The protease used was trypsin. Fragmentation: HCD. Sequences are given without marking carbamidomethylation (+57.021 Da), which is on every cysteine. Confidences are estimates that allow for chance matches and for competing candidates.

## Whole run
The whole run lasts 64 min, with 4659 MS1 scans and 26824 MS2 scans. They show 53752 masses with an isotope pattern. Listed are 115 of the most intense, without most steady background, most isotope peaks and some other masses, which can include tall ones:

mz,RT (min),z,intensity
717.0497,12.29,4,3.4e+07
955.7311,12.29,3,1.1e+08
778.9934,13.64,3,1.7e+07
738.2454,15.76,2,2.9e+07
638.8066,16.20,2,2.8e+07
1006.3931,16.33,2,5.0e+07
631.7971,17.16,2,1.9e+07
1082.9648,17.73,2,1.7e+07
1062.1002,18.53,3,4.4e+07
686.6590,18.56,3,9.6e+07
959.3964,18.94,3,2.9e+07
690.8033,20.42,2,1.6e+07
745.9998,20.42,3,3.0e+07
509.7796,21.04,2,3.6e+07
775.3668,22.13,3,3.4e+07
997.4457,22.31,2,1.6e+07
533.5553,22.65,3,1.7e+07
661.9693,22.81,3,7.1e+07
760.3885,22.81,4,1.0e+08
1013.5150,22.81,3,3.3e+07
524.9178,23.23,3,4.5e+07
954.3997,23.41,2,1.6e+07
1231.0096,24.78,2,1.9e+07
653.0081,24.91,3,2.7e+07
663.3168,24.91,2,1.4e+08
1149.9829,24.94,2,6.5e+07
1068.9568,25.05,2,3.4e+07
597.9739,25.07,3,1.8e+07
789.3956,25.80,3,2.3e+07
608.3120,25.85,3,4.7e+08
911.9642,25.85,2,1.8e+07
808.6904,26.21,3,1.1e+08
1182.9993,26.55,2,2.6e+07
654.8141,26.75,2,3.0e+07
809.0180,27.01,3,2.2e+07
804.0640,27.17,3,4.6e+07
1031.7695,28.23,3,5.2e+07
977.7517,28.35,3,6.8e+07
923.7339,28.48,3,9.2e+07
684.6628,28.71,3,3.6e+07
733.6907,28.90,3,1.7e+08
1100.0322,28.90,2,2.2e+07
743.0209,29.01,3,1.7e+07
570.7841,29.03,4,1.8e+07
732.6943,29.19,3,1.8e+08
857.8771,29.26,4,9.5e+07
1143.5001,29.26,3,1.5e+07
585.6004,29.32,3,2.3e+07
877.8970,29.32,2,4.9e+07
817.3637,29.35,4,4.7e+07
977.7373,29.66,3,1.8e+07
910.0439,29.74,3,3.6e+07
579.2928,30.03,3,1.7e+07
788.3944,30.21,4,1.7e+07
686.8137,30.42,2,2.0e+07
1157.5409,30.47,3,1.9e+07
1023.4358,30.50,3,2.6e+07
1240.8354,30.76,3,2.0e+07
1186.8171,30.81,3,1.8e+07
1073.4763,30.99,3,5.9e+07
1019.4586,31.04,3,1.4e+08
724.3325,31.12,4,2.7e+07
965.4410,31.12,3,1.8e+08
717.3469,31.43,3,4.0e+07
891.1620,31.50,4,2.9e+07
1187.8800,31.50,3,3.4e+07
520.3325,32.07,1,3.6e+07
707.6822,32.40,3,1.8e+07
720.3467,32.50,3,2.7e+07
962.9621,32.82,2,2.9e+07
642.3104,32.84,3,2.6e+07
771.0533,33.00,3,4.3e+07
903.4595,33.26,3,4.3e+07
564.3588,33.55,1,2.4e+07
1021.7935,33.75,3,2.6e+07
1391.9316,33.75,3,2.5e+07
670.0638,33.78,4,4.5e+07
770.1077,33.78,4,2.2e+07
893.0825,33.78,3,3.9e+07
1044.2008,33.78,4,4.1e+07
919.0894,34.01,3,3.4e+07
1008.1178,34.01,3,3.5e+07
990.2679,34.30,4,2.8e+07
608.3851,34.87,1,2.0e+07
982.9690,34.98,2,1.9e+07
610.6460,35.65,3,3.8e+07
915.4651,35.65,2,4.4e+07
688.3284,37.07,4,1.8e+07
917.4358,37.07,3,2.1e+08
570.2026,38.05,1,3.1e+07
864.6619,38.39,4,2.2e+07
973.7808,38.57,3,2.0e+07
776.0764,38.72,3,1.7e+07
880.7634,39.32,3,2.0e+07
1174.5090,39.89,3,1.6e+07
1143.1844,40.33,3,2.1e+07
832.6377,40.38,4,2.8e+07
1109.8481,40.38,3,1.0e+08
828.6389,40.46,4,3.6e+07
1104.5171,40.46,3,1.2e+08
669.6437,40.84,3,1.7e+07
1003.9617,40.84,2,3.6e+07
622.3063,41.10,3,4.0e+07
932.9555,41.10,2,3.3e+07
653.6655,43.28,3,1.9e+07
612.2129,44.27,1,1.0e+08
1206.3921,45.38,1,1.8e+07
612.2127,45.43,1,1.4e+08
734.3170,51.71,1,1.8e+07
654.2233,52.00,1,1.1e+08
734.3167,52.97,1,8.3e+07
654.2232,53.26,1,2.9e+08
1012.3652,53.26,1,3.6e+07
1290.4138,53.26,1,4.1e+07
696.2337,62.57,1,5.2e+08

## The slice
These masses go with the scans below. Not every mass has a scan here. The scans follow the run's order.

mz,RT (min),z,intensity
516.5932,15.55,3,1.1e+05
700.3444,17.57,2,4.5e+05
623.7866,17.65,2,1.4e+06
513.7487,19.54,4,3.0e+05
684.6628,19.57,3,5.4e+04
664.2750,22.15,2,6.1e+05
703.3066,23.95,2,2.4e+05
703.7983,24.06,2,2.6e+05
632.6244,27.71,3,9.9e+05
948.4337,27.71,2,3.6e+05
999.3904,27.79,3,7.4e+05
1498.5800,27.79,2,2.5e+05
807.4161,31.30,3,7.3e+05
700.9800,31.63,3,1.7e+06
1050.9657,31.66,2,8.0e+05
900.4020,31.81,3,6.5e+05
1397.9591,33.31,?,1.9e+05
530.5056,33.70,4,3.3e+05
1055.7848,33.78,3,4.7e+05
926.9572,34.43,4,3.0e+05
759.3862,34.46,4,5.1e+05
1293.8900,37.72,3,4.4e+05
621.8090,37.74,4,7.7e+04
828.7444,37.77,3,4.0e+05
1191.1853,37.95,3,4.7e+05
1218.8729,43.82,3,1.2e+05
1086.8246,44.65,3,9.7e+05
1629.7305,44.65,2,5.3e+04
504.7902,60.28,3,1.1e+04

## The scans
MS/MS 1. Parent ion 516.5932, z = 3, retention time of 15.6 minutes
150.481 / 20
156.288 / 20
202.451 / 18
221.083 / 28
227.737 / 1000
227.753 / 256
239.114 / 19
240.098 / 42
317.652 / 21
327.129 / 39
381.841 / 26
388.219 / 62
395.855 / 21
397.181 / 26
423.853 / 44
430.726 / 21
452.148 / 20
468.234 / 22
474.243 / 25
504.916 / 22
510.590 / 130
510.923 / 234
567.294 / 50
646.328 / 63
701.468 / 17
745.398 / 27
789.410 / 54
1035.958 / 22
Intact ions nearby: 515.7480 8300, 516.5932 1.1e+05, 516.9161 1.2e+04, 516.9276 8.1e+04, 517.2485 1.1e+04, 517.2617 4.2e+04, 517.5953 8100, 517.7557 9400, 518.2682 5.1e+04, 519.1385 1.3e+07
Top candidate: QQSAVSSAGSEKPSGK, probable
Annotated peaks: b2-H2O 239.11, b2-NH3 240.10, b3-NH3 327.13, y4 388.22, b4-H2O 397.18, y9++ 430.73, y10++ 474.24, parent-H2O+++ 510.59, parent-NH3+++ 510.92, y12++ 567.29, y14++ 646.33, y8 789.41

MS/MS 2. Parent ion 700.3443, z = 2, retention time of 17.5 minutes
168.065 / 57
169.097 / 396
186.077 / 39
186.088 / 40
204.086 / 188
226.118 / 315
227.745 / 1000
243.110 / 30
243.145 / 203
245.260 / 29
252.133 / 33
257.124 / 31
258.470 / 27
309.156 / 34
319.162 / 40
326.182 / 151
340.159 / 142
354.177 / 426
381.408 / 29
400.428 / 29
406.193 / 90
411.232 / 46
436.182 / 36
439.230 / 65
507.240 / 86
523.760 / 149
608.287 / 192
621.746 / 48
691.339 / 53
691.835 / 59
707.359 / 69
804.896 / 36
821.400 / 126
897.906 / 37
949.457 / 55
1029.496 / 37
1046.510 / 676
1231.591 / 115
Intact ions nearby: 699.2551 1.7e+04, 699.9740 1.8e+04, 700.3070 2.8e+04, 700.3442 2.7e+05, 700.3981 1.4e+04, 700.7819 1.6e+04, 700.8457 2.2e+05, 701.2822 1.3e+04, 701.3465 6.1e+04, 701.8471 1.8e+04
Top candidate: PAGQPQNVTTSGDK, confident
Annotated peaks: b2 169.10, internal-GQ 186.09, b3 226.12, internal-QN 243.11, internal-AGQ 257.12, y3 319.16, a4 326.18, internal-PQN 340.16, b4 354.18, y4 406.19, internal-PQNV 439.23, y5 507.24, y10++ 523.76, y6 608.29, parent-H2O++ 691.34, parent-NH3++ 691.84, y7 707.36, y8 821.40, y9 949.46, y10 1046.51, y12 1231.59

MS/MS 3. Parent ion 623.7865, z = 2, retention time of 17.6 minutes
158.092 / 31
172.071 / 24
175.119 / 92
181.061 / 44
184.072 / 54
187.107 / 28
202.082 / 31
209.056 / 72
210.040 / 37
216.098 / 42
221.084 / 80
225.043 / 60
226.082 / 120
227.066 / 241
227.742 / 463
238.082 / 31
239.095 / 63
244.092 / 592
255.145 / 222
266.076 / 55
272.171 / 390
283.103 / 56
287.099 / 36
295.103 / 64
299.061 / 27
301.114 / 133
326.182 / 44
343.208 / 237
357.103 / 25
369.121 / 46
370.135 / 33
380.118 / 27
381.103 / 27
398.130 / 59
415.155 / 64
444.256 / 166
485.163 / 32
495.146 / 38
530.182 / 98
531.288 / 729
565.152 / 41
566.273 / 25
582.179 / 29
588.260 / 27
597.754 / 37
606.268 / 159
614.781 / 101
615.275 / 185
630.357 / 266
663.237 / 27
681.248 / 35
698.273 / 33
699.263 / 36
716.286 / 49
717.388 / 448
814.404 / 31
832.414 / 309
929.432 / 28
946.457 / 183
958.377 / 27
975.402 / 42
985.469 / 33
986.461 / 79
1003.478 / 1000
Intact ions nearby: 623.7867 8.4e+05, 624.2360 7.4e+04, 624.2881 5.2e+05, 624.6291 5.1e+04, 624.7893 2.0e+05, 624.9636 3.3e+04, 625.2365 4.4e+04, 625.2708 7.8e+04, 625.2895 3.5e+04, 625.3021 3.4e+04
Top candidate: DQGNDSVSTAPR, confident
Annotated peaks: y1-NH3 158.09, internal-GN 172.07, y1 175.12, internal-SV 187.11, a2 216.10, b2-H2O 226.08, b2-NH3 227.07, b2 244.09, y2-NH3 255.15, y2 272.17, b3-H2O 283.10, internal-GND 287.10, b3 301.11, y3-NH3 326.18, y3 343.21, b4-NH3 398.13, b4 415.16, y4 444.26, b5 530.18, y5 531.29, y11++ 566.27, parent-H2O++ 614.78, parent-NH3++ 615.28, y6 630.36, b7-H2O 698.27, b7-NH3 699.26, b7 716.29, y7 717.39, y8-H2O 814.40, y8 832.41, y9-NH3 929.43, y9 946.46, b10-NH3 958.38, b10 975.40, y10-H2O 985.47, y10-NH3 986.46, y10 1003.48

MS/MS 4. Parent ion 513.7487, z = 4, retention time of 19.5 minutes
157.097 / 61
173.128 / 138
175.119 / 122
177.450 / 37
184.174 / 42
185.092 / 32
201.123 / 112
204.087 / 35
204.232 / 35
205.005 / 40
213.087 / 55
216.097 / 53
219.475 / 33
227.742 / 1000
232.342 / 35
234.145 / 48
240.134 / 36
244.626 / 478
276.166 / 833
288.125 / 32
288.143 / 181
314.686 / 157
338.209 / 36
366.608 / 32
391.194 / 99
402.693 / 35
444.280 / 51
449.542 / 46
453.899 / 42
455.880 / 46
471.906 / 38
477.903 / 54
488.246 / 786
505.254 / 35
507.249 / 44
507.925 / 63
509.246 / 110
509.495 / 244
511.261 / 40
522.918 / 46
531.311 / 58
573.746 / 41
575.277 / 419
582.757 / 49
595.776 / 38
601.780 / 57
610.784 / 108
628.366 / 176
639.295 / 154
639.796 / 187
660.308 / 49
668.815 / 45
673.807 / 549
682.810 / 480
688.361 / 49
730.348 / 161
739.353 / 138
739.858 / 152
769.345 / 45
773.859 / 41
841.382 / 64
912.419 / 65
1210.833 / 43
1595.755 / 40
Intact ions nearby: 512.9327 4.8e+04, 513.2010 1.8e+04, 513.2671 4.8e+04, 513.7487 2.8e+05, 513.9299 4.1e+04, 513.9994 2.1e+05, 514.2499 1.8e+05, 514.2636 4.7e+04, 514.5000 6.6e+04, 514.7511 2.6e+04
Top candidate: LSQSVHHGASSEGSLSPDTR, confident
Annotated peaks: internal-SP-CO 157.10, a2 173.13, y1 175.12, internal-SP 185.09, b2 201.12, internal-PD 213.09, internal-SQ 216.10, y4++ 244.63, y2 276.17, y5++ 288.14, y3 391.19, y4 488.25, parent-H2O++++ 509.25, parent-NH3++++ 509.50, y5 575.28, b12-H2O++ 601.78, b12++ 610.78, b13++ 639.30, b13++ M+1 639.80, b14-H2O++ 673.81, b14++ 682.81, y6 688.36, b15-H2O++ 730.35, b15++ 739.35, b15++ M+1 739.86, y15++ 769.35, b16-H2O++ 773.86
Apparently also in the isolation window: KPGNNEGSGAPSPLSK [z=3] - y2 234.15, y4 444.28, b5 511.26, y5 531.31, y6 628.37, b9 841.38, b10 912.42

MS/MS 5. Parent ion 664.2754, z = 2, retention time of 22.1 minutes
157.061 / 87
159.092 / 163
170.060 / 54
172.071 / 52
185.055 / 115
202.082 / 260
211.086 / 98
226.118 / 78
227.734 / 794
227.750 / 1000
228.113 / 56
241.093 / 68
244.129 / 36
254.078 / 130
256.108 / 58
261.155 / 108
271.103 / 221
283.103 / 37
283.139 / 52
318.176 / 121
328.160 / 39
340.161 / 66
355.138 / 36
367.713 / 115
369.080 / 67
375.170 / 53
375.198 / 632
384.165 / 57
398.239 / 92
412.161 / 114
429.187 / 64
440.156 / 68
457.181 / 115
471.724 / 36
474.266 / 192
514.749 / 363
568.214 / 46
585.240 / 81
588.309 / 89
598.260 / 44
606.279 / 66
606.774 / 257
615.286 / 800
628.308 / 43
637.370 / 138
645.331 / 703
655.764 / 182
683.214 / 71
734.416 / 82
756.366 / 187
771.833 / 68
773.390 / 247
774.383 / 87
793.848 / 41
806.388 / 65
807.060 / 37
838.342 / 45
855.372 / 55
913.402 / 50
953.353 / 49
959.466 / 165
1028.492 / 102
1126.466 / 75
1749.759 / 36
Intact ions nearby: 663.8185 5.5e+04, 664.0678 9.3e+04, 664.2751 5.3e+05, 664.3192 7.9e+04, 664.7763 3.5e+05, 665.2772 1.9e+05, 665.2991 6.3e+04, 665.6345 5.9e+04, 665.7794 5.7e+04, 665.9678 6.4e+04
Top candidate: SNS(+79.97)WQGNVGGNK, confident
Annotated peaks: imm W 159.09, internal-GN 172.07, b2-NH3 185.06, b2 202.08, y2-NH3 244.13, y2 261.16, b3-H3PO4 271.10, y3 318.18, internal-GNVG 328.16, b3 369.08, y4 375.20, b4-H3PO4 457.18, y9-NH3++ 471.72, y5 474.27, y10-H3PO4++ 514.75, b5-H3PO4 585.24, y6 588.31, parent-H3PO4++ 615.29, y7-NH3 628.31, y7 645.33, parent-NH3++ 655.76, b5 683.21, y8-NH3 756.37, y8 773.39, b8-H3PO4 855.37, b8 953.35, y9 959.47, y10-H3PO4 1028.49, y10 1126.47

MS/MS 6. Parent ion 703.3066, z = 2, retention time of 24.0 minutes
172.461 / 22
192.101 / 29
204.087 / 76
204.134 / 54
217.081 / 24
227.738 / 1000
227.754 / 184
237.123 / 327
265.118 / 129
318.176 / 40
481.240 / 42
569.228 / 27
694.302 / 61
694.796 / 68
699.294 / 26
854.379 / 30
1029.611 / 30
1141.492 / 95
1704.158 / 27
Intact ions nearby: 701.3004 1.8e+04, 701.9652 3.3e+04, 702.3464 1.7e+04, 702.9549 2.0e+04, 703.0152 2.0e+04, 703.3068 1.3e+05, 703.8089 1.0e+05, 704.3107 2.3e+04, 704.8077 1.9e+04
Top candidate: TYTDAMQNYNGK, probable
Annotated peaks: y2 204.13, a2 237.12, b2 265.12, y3 318.18, y4 481.24, parent-H2O++ 694.30, parent-NH3++ 694.80, y7 854.38, y10 1141.49

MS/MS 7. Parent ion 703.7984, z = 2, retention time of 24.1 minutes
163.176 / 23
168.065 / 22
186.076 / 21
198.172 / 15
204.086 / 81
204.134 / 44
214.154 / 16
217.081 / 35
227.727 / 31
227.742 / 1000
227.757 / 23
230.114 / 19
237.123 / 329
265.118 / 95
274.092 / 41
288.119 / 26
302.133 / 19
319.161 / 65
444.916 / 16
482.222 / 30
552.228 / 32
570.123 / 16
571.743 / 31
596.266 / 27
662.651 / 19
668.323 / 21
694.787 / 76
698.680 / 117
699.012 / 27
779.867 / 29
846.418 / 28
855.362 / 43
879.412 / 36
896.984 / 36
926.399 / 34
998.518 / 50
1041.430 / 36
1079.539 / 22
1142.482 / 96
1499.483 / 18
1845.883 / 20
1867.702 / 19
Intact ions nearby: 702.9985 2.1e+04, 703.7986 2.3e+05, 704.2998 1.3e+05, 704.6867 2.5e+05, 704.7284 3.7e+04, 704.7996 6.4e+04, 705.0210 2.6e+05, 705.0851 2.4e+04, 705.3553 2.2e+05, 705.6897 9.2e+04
Compared with scan 6, this peptide measures about 0.98 Da heavier. Recurring here: scan 6's b2 and y2. Shifted by that mass: scan 6's y3 to 319.16, y4 to 482.22, y7 to 855.36, y10 to 1142.48.
Top candidate: TYTDAMQNYN(+0.98)GK, confident
Annotated peaks: y2 204.13, a2 237.12, b2 265.12, internal-TDA 288.12, y3-NH3 302.13, y3 319.16, y4 482.22, b5 552.23, y10++ 571.74, y5 596.27, parent-H2O++ 694.79, y7 855.36, y8 926.40, y9 1041.43, y10 1142.48

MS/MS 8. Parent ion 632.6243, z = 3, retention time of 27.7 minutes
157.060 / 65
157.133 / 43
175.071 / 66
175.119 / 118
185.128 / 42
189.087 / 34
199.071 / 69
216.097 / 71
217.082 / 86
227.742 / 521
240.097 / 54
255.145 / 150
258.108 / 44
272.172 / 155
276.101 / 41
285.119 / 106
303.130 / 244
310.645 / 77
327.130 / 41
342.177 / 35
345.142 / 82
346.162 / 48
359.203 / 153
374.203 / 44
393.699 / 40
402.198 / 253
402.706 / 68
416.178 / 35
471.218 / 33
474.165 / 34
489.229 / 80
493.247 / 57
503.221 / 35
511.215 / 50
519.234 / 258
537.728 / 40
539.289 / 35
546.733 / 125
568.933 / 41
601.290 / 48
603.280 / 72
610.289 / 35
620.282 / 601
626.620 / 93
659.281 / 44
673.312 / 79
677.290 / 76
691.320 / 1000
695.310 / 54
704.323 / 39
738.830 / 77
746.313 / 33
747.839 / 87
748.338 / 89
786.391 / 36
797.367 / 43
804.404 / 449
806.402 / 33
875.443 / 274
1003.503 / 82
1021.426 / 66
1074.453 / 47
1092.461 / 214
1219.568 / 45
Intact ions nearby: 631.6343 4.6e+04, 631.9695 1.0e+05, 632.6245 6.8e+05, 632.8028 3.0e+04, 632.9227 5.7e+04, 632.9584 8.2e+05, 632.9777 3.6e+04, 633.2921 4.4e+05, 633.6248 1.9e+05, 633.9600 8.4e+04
Top candidate: SSQVSGMSEQALATCSPR, confident
Annotated peaks: b2-H2O 157.06, internal-AL-CO 157.13, b2 175.07, y1 175.12, internal-AL 185.13, internal-SE-CO 189.09, internal-SE-H2O 199.07, internal-SQ 216.10, internal-SE 217.08, internal-EQ-H2O 240.10, y2-NH3 255.15, internal-EQ 258.11, y2 272.17, internal-SGM 276.10, b3-H2O 285.12, b3 303.13, y5++ 310.65, internal-SEQ-H2O 327.13, y3-NH3 342.18, internal-SEQ 345.14, y6++ 346.16, y3 359.20, a4 374.20, y7-H2O++ 393.70, b4 402.20, y7++ 402.71, internal-SEQA 416.18, b5-H2O 471.22, b5 489.23, y9-H2O++ 493.25, y4 519.23, y11-H2O++ 601.29, y11++ 610.29, y5 620.28, parent-H2O+++ 626.62, b7-H2O 659.28, y6-H2O 673.31, b7 677.29, y6 691.32, y13-H2O++ 695.31, y13++ 704.32, y14-H2O++ 738.83, b8-H2O 746.31, y14++ 747.84, y14++ M+1 748.34, y7-H2O 786.39, y15++ 797.37, y7 804.40, y8 875.44, y9 1003.50, b10 1021.43, b11-H2O 1074.45, b11 1092.46, y11 1219.57

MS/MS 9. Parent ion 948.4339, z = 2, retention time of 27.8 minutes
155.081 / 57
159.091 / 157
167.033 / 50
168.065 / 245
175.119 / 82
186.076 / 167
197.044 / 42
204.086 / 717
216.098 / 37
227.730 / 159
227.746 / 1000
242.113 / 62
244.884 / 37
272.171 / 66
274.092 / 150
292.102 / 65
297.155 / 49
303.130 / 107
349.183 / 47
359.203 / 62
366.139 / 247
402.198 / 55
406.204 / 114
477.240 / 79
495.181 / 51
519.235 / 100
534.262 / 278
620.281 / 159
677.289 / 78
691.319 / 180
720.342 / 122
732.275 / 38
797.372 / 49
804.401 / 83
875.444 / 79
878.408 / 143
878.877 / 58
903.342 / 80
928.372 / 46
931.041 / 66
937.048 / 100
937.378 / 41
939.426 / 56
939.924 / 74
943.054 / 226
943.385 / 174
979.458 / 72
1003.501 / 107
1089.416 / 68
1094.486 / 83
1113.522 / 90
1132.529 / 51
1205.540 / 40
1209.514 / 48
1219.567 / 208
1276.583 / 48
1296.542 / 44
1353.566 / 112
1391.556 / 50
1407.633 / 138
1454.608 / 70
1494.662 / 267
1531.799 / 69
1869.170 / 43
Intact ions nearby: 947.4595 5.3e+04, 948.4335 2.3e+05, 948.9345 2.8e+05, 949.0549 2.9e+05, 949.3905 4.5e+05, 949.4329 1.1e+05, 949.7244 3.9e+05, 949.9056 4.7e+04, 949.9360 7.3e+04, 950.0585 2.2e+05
Same neutral mass as scan 8, in a different charge state and at about the same time. Shared peaks include scan 8's y4, y5, y6, y7, y8, y9, y11 and y15++.
Top candidate: SSQVSGMSEQALATCSPR, confident
Annotated peaks: y1 175.12, y2 272.17, b3 303.13, y3 359.20, b4 402.20, y4 519.24, y5 620.28, b7 677.29, y6 691.32, y15++ 797.37, y7 804.40, y8 875.44, parent-H2O++ 939.43, parent-NH3++ 939.92, y9 1003.50, y10 1132.53, b12 1205.54, y11 1219.57, b13 1276.58, y13 1407.63, y14 1494.66

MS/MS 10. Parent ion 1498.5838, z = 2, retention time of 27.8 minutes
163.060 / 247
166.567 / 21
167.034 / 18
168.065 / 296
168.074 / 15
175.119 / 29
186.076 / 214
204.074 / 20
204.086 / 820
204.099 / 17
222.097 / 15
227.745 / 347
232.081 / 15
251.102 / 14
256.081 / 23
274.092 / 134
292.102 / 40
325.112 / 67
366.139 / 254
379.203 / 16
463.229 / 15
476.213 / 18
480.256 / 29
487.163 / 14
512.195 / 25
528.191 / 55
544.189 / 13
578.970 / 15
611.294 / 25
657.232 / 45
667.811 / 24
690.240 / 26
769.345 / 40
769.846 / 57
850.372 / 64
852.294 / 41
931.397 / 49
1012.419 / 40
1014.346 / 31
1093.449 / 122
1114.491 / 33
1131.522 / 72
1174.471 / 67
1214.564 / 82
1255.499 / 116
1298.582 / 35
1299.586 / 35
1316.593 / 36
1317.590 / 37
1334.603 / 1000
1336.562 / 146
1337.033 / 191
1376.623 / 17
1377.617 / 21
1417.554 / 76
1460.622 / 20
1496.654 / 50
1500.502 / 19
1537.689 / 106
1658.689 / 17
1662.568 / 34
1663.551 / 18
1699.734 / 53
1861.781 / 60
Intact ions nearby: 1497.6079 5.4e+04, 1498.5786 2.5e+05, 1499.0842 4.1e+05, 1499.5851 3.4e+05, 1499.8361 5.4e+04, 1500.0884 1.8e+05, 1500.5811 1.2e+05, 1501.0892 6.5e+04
Top candidate: YSGVNMTGFR with an N-glycan of about 1865 Da, composition not settled, probable
Annotated peaks: oxonium HexNAc-2H2O 168.07, y1 175.12, oxonium HexNAc-H2O 186.08, oxonium HexNAc 204.09, b2 251.10, oxonium HexHexNAc 366.14, y4-NH3 463.23, y4 480.26, oxonium Hex2HexNAc 528.19, y5 611.29, Y1++ 667.81, Y2++ 769.35, Y2++ M+1 769.85, Y3++ 850.37, Y4++ 931.40, Y5++ 1012.42, Y0 1131.52, Y1 1334.60, Y2 1537.69, Y3 1699.73, Y4 1861.78

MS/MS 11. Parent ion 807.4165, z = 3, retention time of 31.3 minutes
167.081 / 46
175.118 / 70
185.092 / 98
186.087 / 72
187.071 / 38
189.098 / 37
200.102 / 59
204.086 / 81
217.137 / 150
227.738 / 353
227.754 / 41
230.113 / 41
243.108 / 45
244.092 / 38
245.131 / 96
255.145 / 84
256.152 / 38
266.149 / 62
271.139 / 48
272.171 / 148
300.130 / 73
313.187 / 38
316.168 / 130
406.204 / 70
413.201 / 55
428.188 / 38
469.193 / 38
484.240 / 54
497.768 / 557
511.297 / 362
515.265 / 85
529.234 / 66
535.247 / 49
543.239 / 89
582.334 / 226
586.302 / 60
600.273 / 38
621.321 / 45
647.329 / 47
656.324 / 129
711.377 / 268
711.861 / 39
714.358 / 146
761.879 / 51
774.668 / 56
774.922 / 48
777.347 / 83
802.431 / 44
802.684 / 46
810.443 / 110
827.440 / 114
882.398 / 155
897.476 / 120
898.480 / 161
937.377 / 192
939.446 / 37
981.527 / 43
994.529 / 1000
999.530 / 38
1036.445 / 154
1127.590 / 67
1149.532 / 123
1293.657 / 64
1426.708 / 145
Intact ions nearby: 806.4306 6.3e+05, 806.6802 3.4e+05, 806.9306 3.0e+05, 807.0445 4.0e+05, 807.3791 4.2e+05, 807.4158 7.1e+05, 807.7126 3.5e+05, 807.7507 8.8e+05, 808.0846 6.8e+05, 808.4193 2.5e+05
Top candidate: MLAAQAQLATQGGGQPSVEAPAAPR, confident
Annotated peaks: internal-PS-H2O 167.08, y1 175.12, internal-PS 185.09, internal-QG 186.09, internal-AQ 200.10, a2 217.14, internal-TQ 230.11, internal-QGG 243.11, b2 245.13, y2-NH3 255.15, y5++ 256.15, internal-AAQ 271.14, y2 272.17, internal-QGGG 300.13, internal-AQL 313.19, b3 316.17, internal-PSVE 413.20, internal-PSVEA 484.24, y10++ 497.77, y5 511.30, b5 515.27, y6 582.33, b6 586.30, y14++ 647.33, y7 711.38, b7 714.36, y16++ 761.88, y8 810.44, b8 827.44, y9 897.48, b9 898.48, y10 994.53, b10 999.53, b11 1127.59, y14 1293.66, b15 1426.71

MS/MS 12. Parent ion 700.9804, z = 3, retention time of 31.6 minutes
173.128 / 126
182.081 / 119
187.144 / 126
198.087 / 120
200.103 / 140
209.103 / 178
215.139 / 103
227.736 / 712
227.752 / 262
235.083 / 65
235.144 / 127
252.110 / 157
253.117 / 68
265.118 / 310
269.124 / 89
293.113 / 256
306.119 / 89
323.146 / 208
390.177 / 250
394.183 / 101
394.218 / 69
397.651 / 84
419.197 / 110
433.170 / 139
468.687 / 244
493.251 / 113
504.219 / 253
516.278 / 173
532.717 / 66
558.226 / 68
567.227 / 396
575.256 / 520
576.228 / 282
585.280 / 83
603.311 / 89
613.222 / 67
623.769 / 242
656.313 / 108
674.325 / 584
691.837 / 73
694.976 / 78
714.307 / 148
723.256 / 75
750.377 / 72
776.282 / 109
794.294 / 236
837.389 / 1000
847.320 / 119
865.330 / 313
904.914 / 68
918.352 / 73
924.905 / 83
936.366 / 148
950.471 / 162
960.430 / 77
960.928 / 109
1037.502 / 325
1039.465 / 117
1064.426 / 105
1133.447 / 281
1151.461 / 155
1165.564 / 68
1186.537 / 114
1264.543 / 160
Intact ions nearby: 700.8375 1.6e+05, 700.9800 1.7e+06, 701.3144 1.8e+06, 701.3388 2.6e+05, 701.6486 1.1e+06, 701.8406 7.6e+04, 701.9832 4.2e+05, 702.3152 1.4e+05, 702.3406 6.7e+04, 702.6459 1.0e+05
Top candidate: YEGSGDGGAAAQSLYVANHAY, confident
Annotated peaks: y1 182.08, internal-AQ 200.10, internal-HA 209.10, internal-NH 252.11, y2 253.12, a2 265.12, b2 293.11, internal-ANH 323.15, y3 390.18, internal-ANHA 394.18, y7++ 419.20, y4 504.22, y5-NH3 558.23, y5 575.26, y6 674.33, parent-H2O+++ 694.98, b8 723.26, b9-H2O 776.28, b9 794.29, y7 837.39, b10-H2O 847.32, b10 865.33, y19++ 904.91, b11-H2O 918.35, b19++ 924.91, b11 936.37, y8 950.47, b20++ 960.43, y20-NH3++ 960.93, y9 1037.50, b12 1064.43, b13-H2O 1133.45, b13 1151.46, y10 1165.56, b14 1264.54
Apparently also in the isolation window: LTFDSSFSPNTGK [z=2] - b2 215.14, y5 516.28, y6 603.31, y7 750.38, y10 1039.47, y11 1186.54

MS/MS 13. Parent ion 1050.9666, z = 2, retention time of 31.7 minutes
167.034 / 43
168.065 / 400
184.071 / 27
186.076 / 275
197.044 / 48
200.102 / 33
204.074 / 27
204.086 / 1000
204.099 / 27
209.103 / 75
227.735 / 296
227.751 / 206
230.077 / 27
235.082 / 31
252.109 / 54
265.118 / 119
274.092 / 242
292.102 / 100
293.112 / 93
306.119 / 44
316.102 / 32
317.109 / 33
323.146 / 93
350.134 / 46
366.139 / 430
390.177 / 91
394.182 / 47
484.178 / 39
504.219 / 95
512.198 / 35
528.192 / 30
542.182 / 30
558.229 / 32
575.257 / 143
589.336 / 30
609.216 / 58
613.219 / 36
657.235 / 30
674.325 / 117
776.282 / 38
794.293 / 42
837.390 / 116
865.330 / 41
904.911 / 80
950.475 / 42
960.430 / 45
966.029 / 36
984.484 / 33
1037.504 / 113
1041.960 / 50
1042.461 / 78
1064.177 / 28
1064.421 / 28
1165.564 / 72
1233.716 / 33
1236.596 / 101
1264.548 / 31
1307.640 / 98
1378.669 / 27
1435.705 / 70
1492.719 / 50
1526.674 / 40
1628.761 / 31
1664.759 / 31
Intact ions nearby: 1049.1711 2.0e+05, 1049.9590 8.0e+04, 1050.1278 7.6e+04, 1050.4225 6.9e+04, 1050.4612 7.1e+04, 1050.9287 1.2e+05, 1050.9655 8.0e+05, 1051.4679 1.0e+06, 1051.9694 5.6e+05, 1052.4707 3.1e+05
The same neutral mass as scan 12, at another charge and at about the same time. Recurring here: that scan's y4, y5, y6, y7, y8, y9, y10 and y19++.
Top candidate: YEGSGDGGAAAQSLYVANHAY, confident
Annotated peaks: internal-GAA 200.10, internal-GDG 230.08, a2 265.12, b2 293.11, internal-GSGD 317.11, internal-ANH 323.15, b3 350.13, y3 390.18, internal-ANHA 394.18, y4 504.22, y5-NH3 558.23, y5 575.26, b6 609.22, y6 674.33, b9-H2O 776.28, b9 794.29, y7 837.39, b10 865.33, y19++ 904.91, y8 950.48, b20++ 960.43, y9 1037.50, parent-H2O++ 1041.96, parent-NH3++ 1042.46, b12 1064.42, y10 1165.56, y11 1236.60, b14 1264.55, y12 1307.64, y13 1378.67, y14 1435.71, y15 1492.72, b16 1526.67, y17 1664.76

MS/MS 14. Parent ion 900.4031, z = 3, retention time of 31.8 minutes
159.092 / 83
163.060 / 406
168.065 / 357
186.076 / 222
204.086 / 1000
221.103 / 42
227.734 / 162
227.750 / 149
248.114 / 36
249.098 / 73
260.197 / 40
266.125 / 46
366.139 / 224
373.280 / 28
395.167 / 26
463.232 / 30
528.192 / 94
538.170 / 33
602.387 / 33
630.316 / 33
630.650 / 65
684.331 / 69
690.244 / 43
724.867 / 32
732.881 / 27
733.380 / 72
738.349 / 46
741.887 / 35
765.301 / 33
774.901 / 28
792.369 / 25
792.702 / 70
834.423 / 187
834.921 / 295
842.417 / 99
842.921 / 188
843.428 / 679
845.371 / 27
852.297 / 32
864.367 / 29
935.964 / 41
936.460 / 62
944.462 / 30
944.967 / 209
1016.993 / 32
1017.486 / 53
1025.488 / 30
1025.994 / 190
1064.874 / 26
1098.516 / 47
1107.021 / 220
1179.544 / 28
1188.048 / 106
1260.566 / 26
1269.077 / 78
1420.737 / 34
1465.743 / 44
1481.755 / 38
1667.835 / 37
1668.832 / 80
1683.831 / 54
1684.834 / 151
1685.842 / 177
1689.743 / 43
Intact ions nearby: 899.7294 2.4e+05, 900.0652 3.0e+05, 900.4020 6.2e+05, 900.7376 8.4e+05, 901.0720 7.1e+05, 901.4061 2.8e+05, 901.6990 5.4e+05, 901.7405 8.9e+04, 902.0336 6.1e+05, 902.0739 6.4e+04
Top candidate: QHECLN(+1216.42)VTQLLK, probable
Annotated peaks: oxonium HexNAc-2H2O 168.07, oxonium HexNAc-H2O 186.08, oxonium HexNAc 204.09, b2-H2O 248.11, b2-NH3 249.10, y2 260.20, b2 266.13, oxonium HexHexNAc 366.14, y3 373.28, b3 395.17, oxonium Hex2HexNAc 528.19, b4-NH3 538.17, y5 602.39, Y2+++ 630.32, Y2+++ M+1 630.65, Y3+++ 684.33, Y4+++ 738.35, Y0++ 741.89, b6-NH3 765.30, Y5+++ 792.37, Y5+++ M+1 792.70, Y1++ 843.43, b7-NH3 864.37, Y2++ 944.97, Y3++ 1025.99, Y4++ 1107.02, Y5++ 1188.05, Y1 1685.84

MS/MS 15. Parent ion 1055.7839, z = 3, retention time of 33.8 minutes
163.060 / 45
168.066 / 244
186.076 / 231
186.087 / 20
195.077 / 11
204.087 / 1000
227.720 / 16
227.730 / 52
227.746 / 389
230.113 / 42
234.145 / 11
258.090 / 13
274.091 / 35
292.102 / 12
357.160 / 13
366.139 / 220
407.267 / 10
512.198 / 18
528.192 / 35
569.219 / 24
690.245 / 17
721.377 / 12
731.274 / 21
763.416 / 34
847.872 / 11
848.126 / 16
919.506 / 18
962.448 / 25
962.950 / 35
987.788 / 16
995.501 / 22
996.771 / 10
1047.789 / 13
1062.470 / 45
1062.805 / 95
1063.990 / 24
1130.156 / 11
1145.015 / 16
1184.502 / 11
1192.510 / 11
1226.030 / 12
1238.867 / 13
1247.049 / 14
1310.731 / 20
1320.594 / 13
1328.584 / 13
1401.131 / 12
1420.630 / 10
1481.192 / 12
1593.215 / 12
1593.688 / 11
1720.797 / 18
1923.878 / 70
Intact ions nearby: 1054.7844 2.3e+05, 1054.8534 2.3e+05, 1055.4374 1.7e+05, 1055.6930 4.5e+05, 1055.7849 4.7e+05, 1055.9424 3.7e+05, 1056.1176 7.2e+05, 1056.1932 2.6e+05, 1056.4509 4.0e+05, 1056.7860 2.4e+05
Top candidate: no confident match

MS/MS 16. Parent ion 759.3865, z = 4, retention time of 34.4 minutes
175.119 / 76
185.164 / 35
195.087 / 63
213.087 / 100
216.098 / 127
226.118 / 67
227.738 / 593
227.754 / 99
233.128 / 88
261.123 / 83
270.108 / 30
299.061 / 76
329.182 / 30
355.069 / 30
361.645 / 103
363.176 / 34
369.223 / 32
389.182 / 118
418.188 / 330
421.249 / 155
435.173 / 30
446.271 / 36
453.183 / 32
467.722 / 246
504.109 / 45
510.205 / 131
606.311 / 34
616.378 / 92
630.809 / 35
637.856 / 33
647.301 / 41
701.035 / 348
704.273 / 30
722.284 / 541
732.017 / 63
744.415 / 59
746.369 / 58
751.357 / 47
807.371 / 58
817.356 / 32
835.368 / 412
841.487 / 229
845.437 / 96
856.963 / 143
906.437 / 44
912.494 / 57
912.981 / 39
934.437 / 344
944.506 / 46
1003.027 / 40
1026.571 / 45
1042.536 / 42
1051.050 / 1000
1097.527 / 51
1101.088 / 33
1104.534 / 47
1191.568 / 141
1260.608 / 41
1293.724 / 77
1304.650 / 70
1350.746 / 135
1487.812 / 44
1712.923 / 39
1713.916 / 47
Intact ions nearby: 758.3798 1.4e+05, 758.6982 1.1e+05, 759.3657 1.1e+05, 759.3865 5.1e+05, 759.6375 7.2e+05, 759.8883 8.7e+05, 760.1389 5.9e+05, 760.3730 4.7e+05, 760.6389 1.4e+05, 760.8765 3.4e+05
Top candidate: HGGGSGGPDLVPYQPQHGPGLNAPQGLASLR, confident
Annotated peaks: y1 175.12, b2 195.09, internal-PD 213.09, internal-QP 226.12, internal-PY-CO 233.13, internal-PY 261.12, internal-GPD 270.11, b9++ 361.65, internal-PQH 363.18, internal-PYQ 389.18, b10++ 418.19, y8++ 421.25, b6-H2O 435.17, y4 446.27, b6 453.18, b11++ 467.72, b7 510.21, y6 616.38, y20+++ 701.04, b9-H2O 704.27, b9 722.28, b23+++ 732.02, internal-PYQPQH 751.36, a10 807.37, b10-H2O 817.36, b10 835.37, y8 841.49, y17++ 856.96, a11 906.44, b11 934.44, y10 1026.57, y20-NH3++ 1042.54, y20++ 1051.05, b23++ 1097.53, y13 1293.72, y14 1350.75, y15 1487.81, y17 1712.92, y17 M+1 1713.92
Apparently also in the isolation window: SQLSCVVVDDIER [z=2] - b2 216.10, b3 329.18, y5 647.30, y6 746.37, y7 845.44, y8 944.51, y9 1104.53, y10 1191.57, y11 1304.65

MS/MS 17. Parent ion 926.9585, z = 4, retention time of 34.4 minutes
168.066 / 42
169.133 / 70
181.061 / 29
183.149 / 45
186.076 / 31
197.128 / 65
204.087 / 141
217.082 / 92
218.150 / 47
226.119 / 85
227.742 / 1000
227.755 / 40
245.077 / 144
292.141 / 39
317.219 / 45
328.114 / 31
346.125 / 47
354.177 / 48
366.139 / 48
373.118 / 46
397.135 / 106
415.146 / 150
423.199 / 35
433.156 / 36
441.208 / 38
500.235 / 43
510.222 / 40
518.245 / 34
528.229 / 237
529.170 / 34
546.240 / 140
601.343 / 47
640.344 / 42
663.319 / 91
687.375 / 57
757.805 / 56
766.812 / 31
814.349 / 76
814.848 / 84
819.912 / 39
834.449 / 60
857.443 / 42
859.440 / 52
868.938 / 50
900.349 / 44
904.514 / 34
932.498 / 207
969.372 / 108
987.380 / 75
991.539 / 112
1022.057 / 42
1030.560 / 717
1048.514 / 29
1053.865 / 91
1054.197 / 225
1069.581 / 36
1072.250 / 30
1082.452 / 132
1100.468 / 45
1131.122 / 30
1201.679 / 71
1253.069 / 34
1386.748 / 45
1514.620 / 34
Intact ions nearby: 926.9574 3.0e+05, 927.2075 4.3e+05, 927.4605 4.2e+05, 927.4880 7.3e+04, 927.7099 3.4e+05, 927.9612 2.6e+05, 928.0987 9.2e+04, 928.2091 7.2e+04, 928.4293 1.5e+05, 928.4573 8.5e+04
Top candidate: DETSLPDCSSPQQSIPVPGHSVGQPISTGSQTLVAK, probable
Annotated peaks: internal-PV-CO 169.13, internal-PV 197.13, a2 217.08, y2 218.15, internal-PQ 226.12, b2 245.08, internal-PGH 292.14, y3 317.22, b3-H2O 328.11, b3 346.13, internal-PQQ 354.18, internal-PDC 373.12, b4-H2O 415.15, b4 433.16, internal-SPQQ 441.21, a5 518.25, b5-H2O 528.23, b5 546.24, y12++ 601.34, y21+++ 687.38, y9 904.51, y19++ 932.50, b9-H2O 987.38, y10 991.54, y21++ 1030.56, y31+++ 1053.87, y31+++ M+1 1054.20, y12 1201.68, y14 1386.75

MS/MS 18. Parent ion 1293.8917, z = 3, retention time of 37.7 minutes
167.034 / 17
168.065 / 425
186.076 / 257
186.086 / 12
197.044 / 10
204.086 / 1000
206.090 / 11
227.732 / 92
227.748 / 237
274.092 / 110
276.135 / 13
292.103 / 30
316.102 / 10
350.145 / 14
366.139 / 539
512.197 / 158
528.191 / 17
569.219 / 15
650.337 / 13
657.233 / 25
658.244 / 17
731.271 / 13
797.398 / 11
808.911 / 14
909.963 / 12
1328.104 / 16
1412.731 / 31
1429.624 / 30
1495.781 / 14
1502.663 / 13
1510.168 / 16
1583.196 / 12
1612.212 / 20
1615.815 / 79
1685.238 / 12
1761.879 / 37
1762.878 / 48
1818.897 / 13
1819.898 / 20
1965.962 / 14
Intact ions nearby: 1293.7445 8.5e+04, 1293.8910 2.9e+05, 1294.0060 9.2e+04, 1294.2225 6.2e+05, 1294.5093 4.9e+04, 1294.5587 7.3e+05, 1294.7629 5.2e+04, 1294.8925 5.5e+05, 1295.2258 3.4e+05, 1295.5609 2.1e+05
Top candidate: FQLLN(+2465.89)FSSSELK isolated at M+1, probable
Annotated peaks: oxonium HexNAc-2H2O 168.07, oxonium HexNAc-H2O 186.08, oxonium HexNAc 204.09, oxonium NeuAc-H2O 274.09, b2 276.14, oxonium NeuAc 292.10, oxonium HexHexNAc 366.14, oxonium HexHexNAcFuc 512.20, oxonium Hex2HexNAc 528.19, y6 650.34, oxonium HexHexNAcNeuAc 657.23, y7 797.40, Y2++ 909.96, Y0 1412.73, Y1 1615.82, Y1+Fuc 1761.88, Y1+Fuc M+1 1762.88, Y2 1818.90, Y2 M+1 1819.90

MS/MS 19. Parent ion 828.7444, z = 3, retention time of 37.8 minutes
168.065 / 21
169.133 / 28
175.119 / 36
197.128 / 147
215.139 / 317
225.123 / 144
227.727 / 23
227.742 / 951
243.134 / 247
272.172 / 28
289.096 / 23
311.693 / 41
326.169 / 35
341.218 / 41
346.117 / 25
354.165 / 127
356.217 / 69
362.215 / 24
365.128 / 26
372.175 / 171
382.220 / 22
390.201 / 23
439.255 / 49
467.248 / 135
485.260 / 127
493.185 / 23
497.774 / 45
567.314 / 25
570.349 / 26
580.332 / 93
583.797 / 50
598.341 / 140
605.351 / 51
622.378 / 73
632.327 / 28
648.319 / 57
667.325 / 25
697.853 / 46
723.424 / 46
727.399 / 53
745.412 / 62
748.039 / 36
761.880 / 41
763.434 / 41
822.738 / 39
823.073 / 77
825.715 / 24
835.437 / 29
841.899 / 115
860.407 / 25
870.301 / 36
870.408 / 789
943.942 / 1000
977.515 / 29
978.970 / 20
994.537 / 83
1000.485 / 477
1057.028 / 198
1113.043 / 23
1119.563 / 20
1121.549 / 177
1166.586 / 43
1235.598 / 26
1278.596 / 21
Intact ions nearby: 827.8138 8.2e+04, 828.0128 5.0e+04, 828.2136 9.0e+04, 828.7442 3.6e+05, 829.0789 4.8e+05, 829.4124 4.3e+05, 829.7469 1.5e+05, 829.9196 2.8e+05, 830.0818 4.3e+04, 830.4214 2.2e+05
Top candidate: ELELLFGCQVEGDAAETPPRPR, confident
Annotated peaks: y1 175.12, a2 215.14, b2-H2O 225.12, b2 243.13, y2 272.17, internal-CQ 289.10, y5++ 311.69, internal-GCQ 346.12, b3-H2O 354.17, internal-LEL 356.22, y6++ 362.22, internal-FGC 365.13, b3 372.18, b4-H2O 467.25, b4 485.26, internal-FGCQ 493.19, y9++ 497.77, a5 570.35, b5-H2O 580.33, y11++ 583.80, b5 598.34, y5-NH3 605.35, y5 622.38, y12++ 648.32, y13++ 697.85, y6 723.42, b6-H2O 727.40, b6 745.41, y20+++ 748.04, y14++ 761.88, parent-H2O+++ 822.74, parent-NH3+++ 823.07, y7-NH3 835.44, y15++ 841.90, y16++ 870.41, y17++ 943.94, y9-NH3 977.52, y9 994.54, y18++ 1000.49, y19++ 1057.03, y20-NH3++ 1113.04, y20++ 1121.55, y11 1166.59, y12-NH3 1278.60

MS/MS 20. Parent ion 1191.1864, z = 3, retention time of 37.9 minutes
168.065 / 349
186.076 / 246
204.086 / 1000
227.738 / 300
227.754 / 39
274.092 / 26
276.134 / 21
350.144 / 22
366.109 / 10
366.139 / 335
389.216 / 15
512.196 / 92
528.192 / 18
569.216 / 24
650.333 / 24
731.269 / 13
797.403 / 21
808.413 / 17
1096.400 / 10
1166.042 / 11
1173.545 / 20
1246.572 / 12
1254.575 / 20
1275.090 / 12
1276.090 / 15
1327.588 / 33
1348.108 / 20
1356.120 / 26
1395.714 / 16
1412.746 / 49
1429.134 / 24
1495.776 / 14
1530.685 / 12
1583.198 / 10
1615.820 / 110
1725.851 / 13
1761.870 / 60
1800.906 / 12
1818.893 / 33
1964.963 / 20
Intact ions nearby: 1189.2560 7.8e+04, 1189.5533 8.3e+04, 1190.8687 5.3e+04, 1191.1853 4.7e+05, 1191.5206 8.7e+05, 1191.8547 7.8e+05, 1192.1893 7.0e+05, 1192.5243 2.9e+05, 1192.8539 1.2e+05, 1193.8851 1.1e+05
Top candidate: FQLLNFSSSELK with an N-glycan of about 2159 Da, composition not settled, probable
Annotated peaks: oxonium HexNAc-2H2O 168.07, oxonium HexNAc-H2O 186.08, oxonium HexNAc 204.09, b2 276.13, oxonium HexHexNAc 366.14, b3 389.22, oxonium HexHexNAcFuc 512.20, oxonium Hex2HexNAc 528.19, y6 650.33, y7 797.40, Y1++ 808.41, Y0 1412.75, Y1 1615.82, Y1+Fuc 1761.87, Y2 1818.89, Y2+Fuc 1964.96

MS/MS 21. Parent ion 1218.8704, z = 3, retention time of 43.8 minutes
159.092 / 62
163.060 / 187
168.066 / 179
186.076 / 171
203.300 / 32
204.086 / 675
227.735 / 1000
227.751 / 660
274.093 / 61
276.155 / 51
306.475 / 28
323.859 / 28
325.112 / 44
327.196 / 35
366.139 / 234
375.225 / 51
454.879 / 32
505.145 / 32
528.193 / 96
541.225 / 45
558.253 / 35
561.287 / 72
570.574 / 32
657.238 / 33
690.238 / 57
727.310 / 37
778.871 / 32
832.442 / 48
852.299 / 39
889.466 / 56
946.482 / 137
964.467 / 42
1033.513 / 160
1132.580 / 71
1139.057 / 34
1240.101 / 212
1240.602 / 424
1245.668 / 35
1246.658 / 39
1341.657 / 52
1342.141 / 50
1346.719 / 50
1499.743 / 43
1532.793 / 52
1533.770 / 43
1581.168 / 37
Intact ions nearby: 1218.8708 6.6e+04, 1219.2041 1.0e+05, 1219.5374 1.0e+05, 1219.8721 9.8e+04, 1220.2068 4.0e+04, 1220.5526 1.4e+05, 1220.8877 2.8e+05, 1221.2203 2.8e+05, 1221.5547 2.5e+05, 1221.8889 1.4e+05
Top candidate: N(+1378.48)ATEAAWWTLVSGGSALDAVEK, probable
Annotated peaks: imm W 159.09, oxonium HexNAc-2H2O 168.07, oxonium HexNAc-H2O 186.08, oxonium HexNAc 204.09, y2 276.16, oxonium HexHexNAc 366.14, y3 375.23, oxonium Hex2HexNAc 528.19, b6-NH3 541.23, b6 558.25, y5 561.29, b7-NH3 727.31, y8 832.44, y9 889.47, y10 946.48, y11 1033.51, y12 1132.58, Y1++ 1240.10, Y1++ M+1 1240.60, y13 1245.67, Y2++ 1341.66, y14 1346.72, y15 1532.79

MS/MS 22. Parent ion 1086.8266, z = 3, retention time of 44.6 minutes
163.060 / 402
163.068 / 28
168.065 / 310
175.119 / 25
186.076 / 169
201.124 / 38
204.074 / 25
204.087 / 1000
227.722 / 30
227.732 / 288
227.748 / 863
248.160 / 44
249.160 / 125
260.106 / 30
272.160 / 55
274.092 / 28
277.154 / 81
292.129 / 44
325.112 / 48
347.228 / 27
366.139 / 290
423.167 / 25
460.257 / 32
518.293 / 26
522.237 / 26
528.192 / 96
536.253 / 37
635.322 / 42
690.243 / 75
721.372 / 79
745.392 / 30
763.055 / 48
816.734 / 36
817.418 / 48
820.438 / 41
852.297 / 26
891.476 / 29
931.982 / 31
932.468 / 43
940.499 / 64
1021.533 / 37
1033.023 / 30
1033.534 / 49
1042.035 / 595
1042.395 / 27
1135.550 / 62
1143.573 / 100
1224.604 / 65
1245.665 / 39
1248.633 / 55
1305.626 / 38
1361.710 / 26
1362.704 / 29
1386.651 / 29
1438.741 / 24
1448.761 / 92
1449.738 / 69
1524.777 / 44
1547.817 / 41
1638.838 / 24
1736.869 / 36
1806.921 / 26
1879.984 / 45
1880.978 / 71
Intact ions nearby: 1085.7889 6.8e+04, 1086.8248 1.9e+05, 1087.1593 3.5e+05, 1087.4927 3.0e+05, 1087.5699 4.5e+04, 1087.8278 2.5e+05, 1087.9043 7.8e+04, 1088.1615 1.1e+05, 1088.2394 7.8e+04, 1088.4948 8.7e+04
Top candidate: IYAGMVSLLDEAVGNVTK carrying about 1378 Da of N-glycan of unsettled composition, probable
Annotated peaks: oxonium HexNAc-2H2O 168.07, oxonium HexNAc-H2O 186.08, internal-SL 201.12, oxonium HexNAc 204.09, y2 248.16, a2 249.16, internal-AGM 260.11, b2 277.15, internal-YAG 292.13, y3 347.23, oxonium HexHexNAc 366.14, internal-YAGM 423.17, y5 518.29, oxonium Hex2HexNAc 528.19, b5 536.25, b6 635.32, Y3+++ 816.73, y9 932.47, Y0++ 940.50, Y1++ 1042.04, Y2++ 1143.57, Y3++ 1224.60, y12 1245.67, Y4++ 1305.63, b13 1362.70, Y5++ 1386.65, Y0 1879.98, Y0 M+1 1880.98

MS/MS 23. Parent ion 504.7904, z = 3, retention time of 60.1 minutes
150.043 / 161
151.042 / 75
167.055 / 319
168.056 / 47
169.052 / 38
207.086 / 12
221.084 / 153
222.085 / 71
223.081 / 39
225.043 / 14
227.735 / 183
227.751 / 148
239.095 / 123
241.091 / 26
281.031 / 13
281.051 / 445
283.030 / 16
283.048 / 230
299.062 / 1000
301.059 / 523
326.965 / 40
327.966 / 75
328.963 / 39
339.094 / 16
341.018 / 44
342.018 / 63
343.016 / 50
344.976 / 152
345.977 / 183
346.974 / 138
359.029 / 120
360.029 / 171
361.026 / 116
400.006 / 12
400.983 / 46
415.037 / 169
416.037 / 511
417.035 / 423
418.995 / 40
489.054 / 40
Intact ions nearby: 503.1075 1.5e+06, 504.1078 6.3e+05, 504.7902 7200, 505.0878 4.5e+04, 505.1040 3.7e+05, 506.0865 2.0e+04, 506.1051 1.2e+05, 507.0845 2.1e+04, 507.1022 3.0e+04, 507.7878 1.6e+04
Top candidate: no confident match

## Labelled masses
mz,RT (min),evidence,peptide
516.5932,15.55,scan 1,QQSAVSSAGSEKPSGK
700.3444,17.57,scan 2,PAGQPQNVTTSGDK
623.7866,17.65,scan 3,DQGNDSVSTAPR
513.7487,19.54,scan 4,LSQSVHHGASSEGSLSPDTR
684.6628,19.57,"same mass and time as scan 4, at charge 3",LSQSVHHGASSEGSLSPDTR
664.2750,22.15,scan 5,SNS(+79.97)WQGNVGGNK
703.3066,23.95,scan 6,TYTDAMQNYNGK
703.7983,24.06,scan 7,TYTDAMQNYN(+0.98)GK
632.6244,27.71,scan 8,SSQVSGMSEQALATCSPR
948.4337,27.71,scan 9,SSQVSGMSEQALATCSPR
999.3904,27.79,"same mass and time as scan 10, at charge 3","YSGVNMTGFR with an N-glycan of about 1865 Da, composition not settled"
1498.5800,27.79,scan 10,"YSGVNMTGFR, glycosylated (about 1865 Da of glycan, composition uncertain)"
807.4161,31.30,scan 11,MLAAQAQLATQGGGQPSVEAPAAPR
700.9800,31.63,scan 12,YEGSGDGGAAAQSLYVANHAY
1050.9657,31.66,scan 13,YEGSGDGGAAAQSLYVANHAY
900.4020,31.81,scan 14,QHECLN(+1216.42)VTQLLK
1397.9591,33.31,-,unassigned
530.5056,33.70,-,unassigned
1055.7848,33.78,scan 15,unassigned
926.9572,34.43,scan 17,DETSLPDCSSPQQSIPVPGHSVGQPISTGSQTLVAK
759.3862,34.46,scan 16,HGGGSGGPDLVPYQPQHGPGLNAPQGLASLR
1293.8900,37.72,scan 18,FQLLN(+2465.89)FSSSELK isolated at M+1
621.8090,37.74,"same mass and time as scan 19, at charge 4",ELELLFGCQVEGDAAETPPRPR
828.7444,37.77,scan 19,ELELLFGCQVEGDAAETPPRPR
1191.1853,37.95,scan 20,FQLLNFSSSELK carrying about 2159 Da of N-glycan of unsettled composition
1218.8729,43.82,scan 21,N(+1378.48)ATEAAWWTLVSGGSALDAVEK
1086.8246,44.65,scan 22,IYAGMVSLLDEAVGNVTK plus an N-glycan near 1378 Da; its composition is open
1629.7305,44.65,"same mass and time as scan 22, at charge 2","IYAGMVSLLDEAVGNVTK with an N-glycan of about 1378 Da, composition not settled"
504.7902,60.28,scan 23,unassigned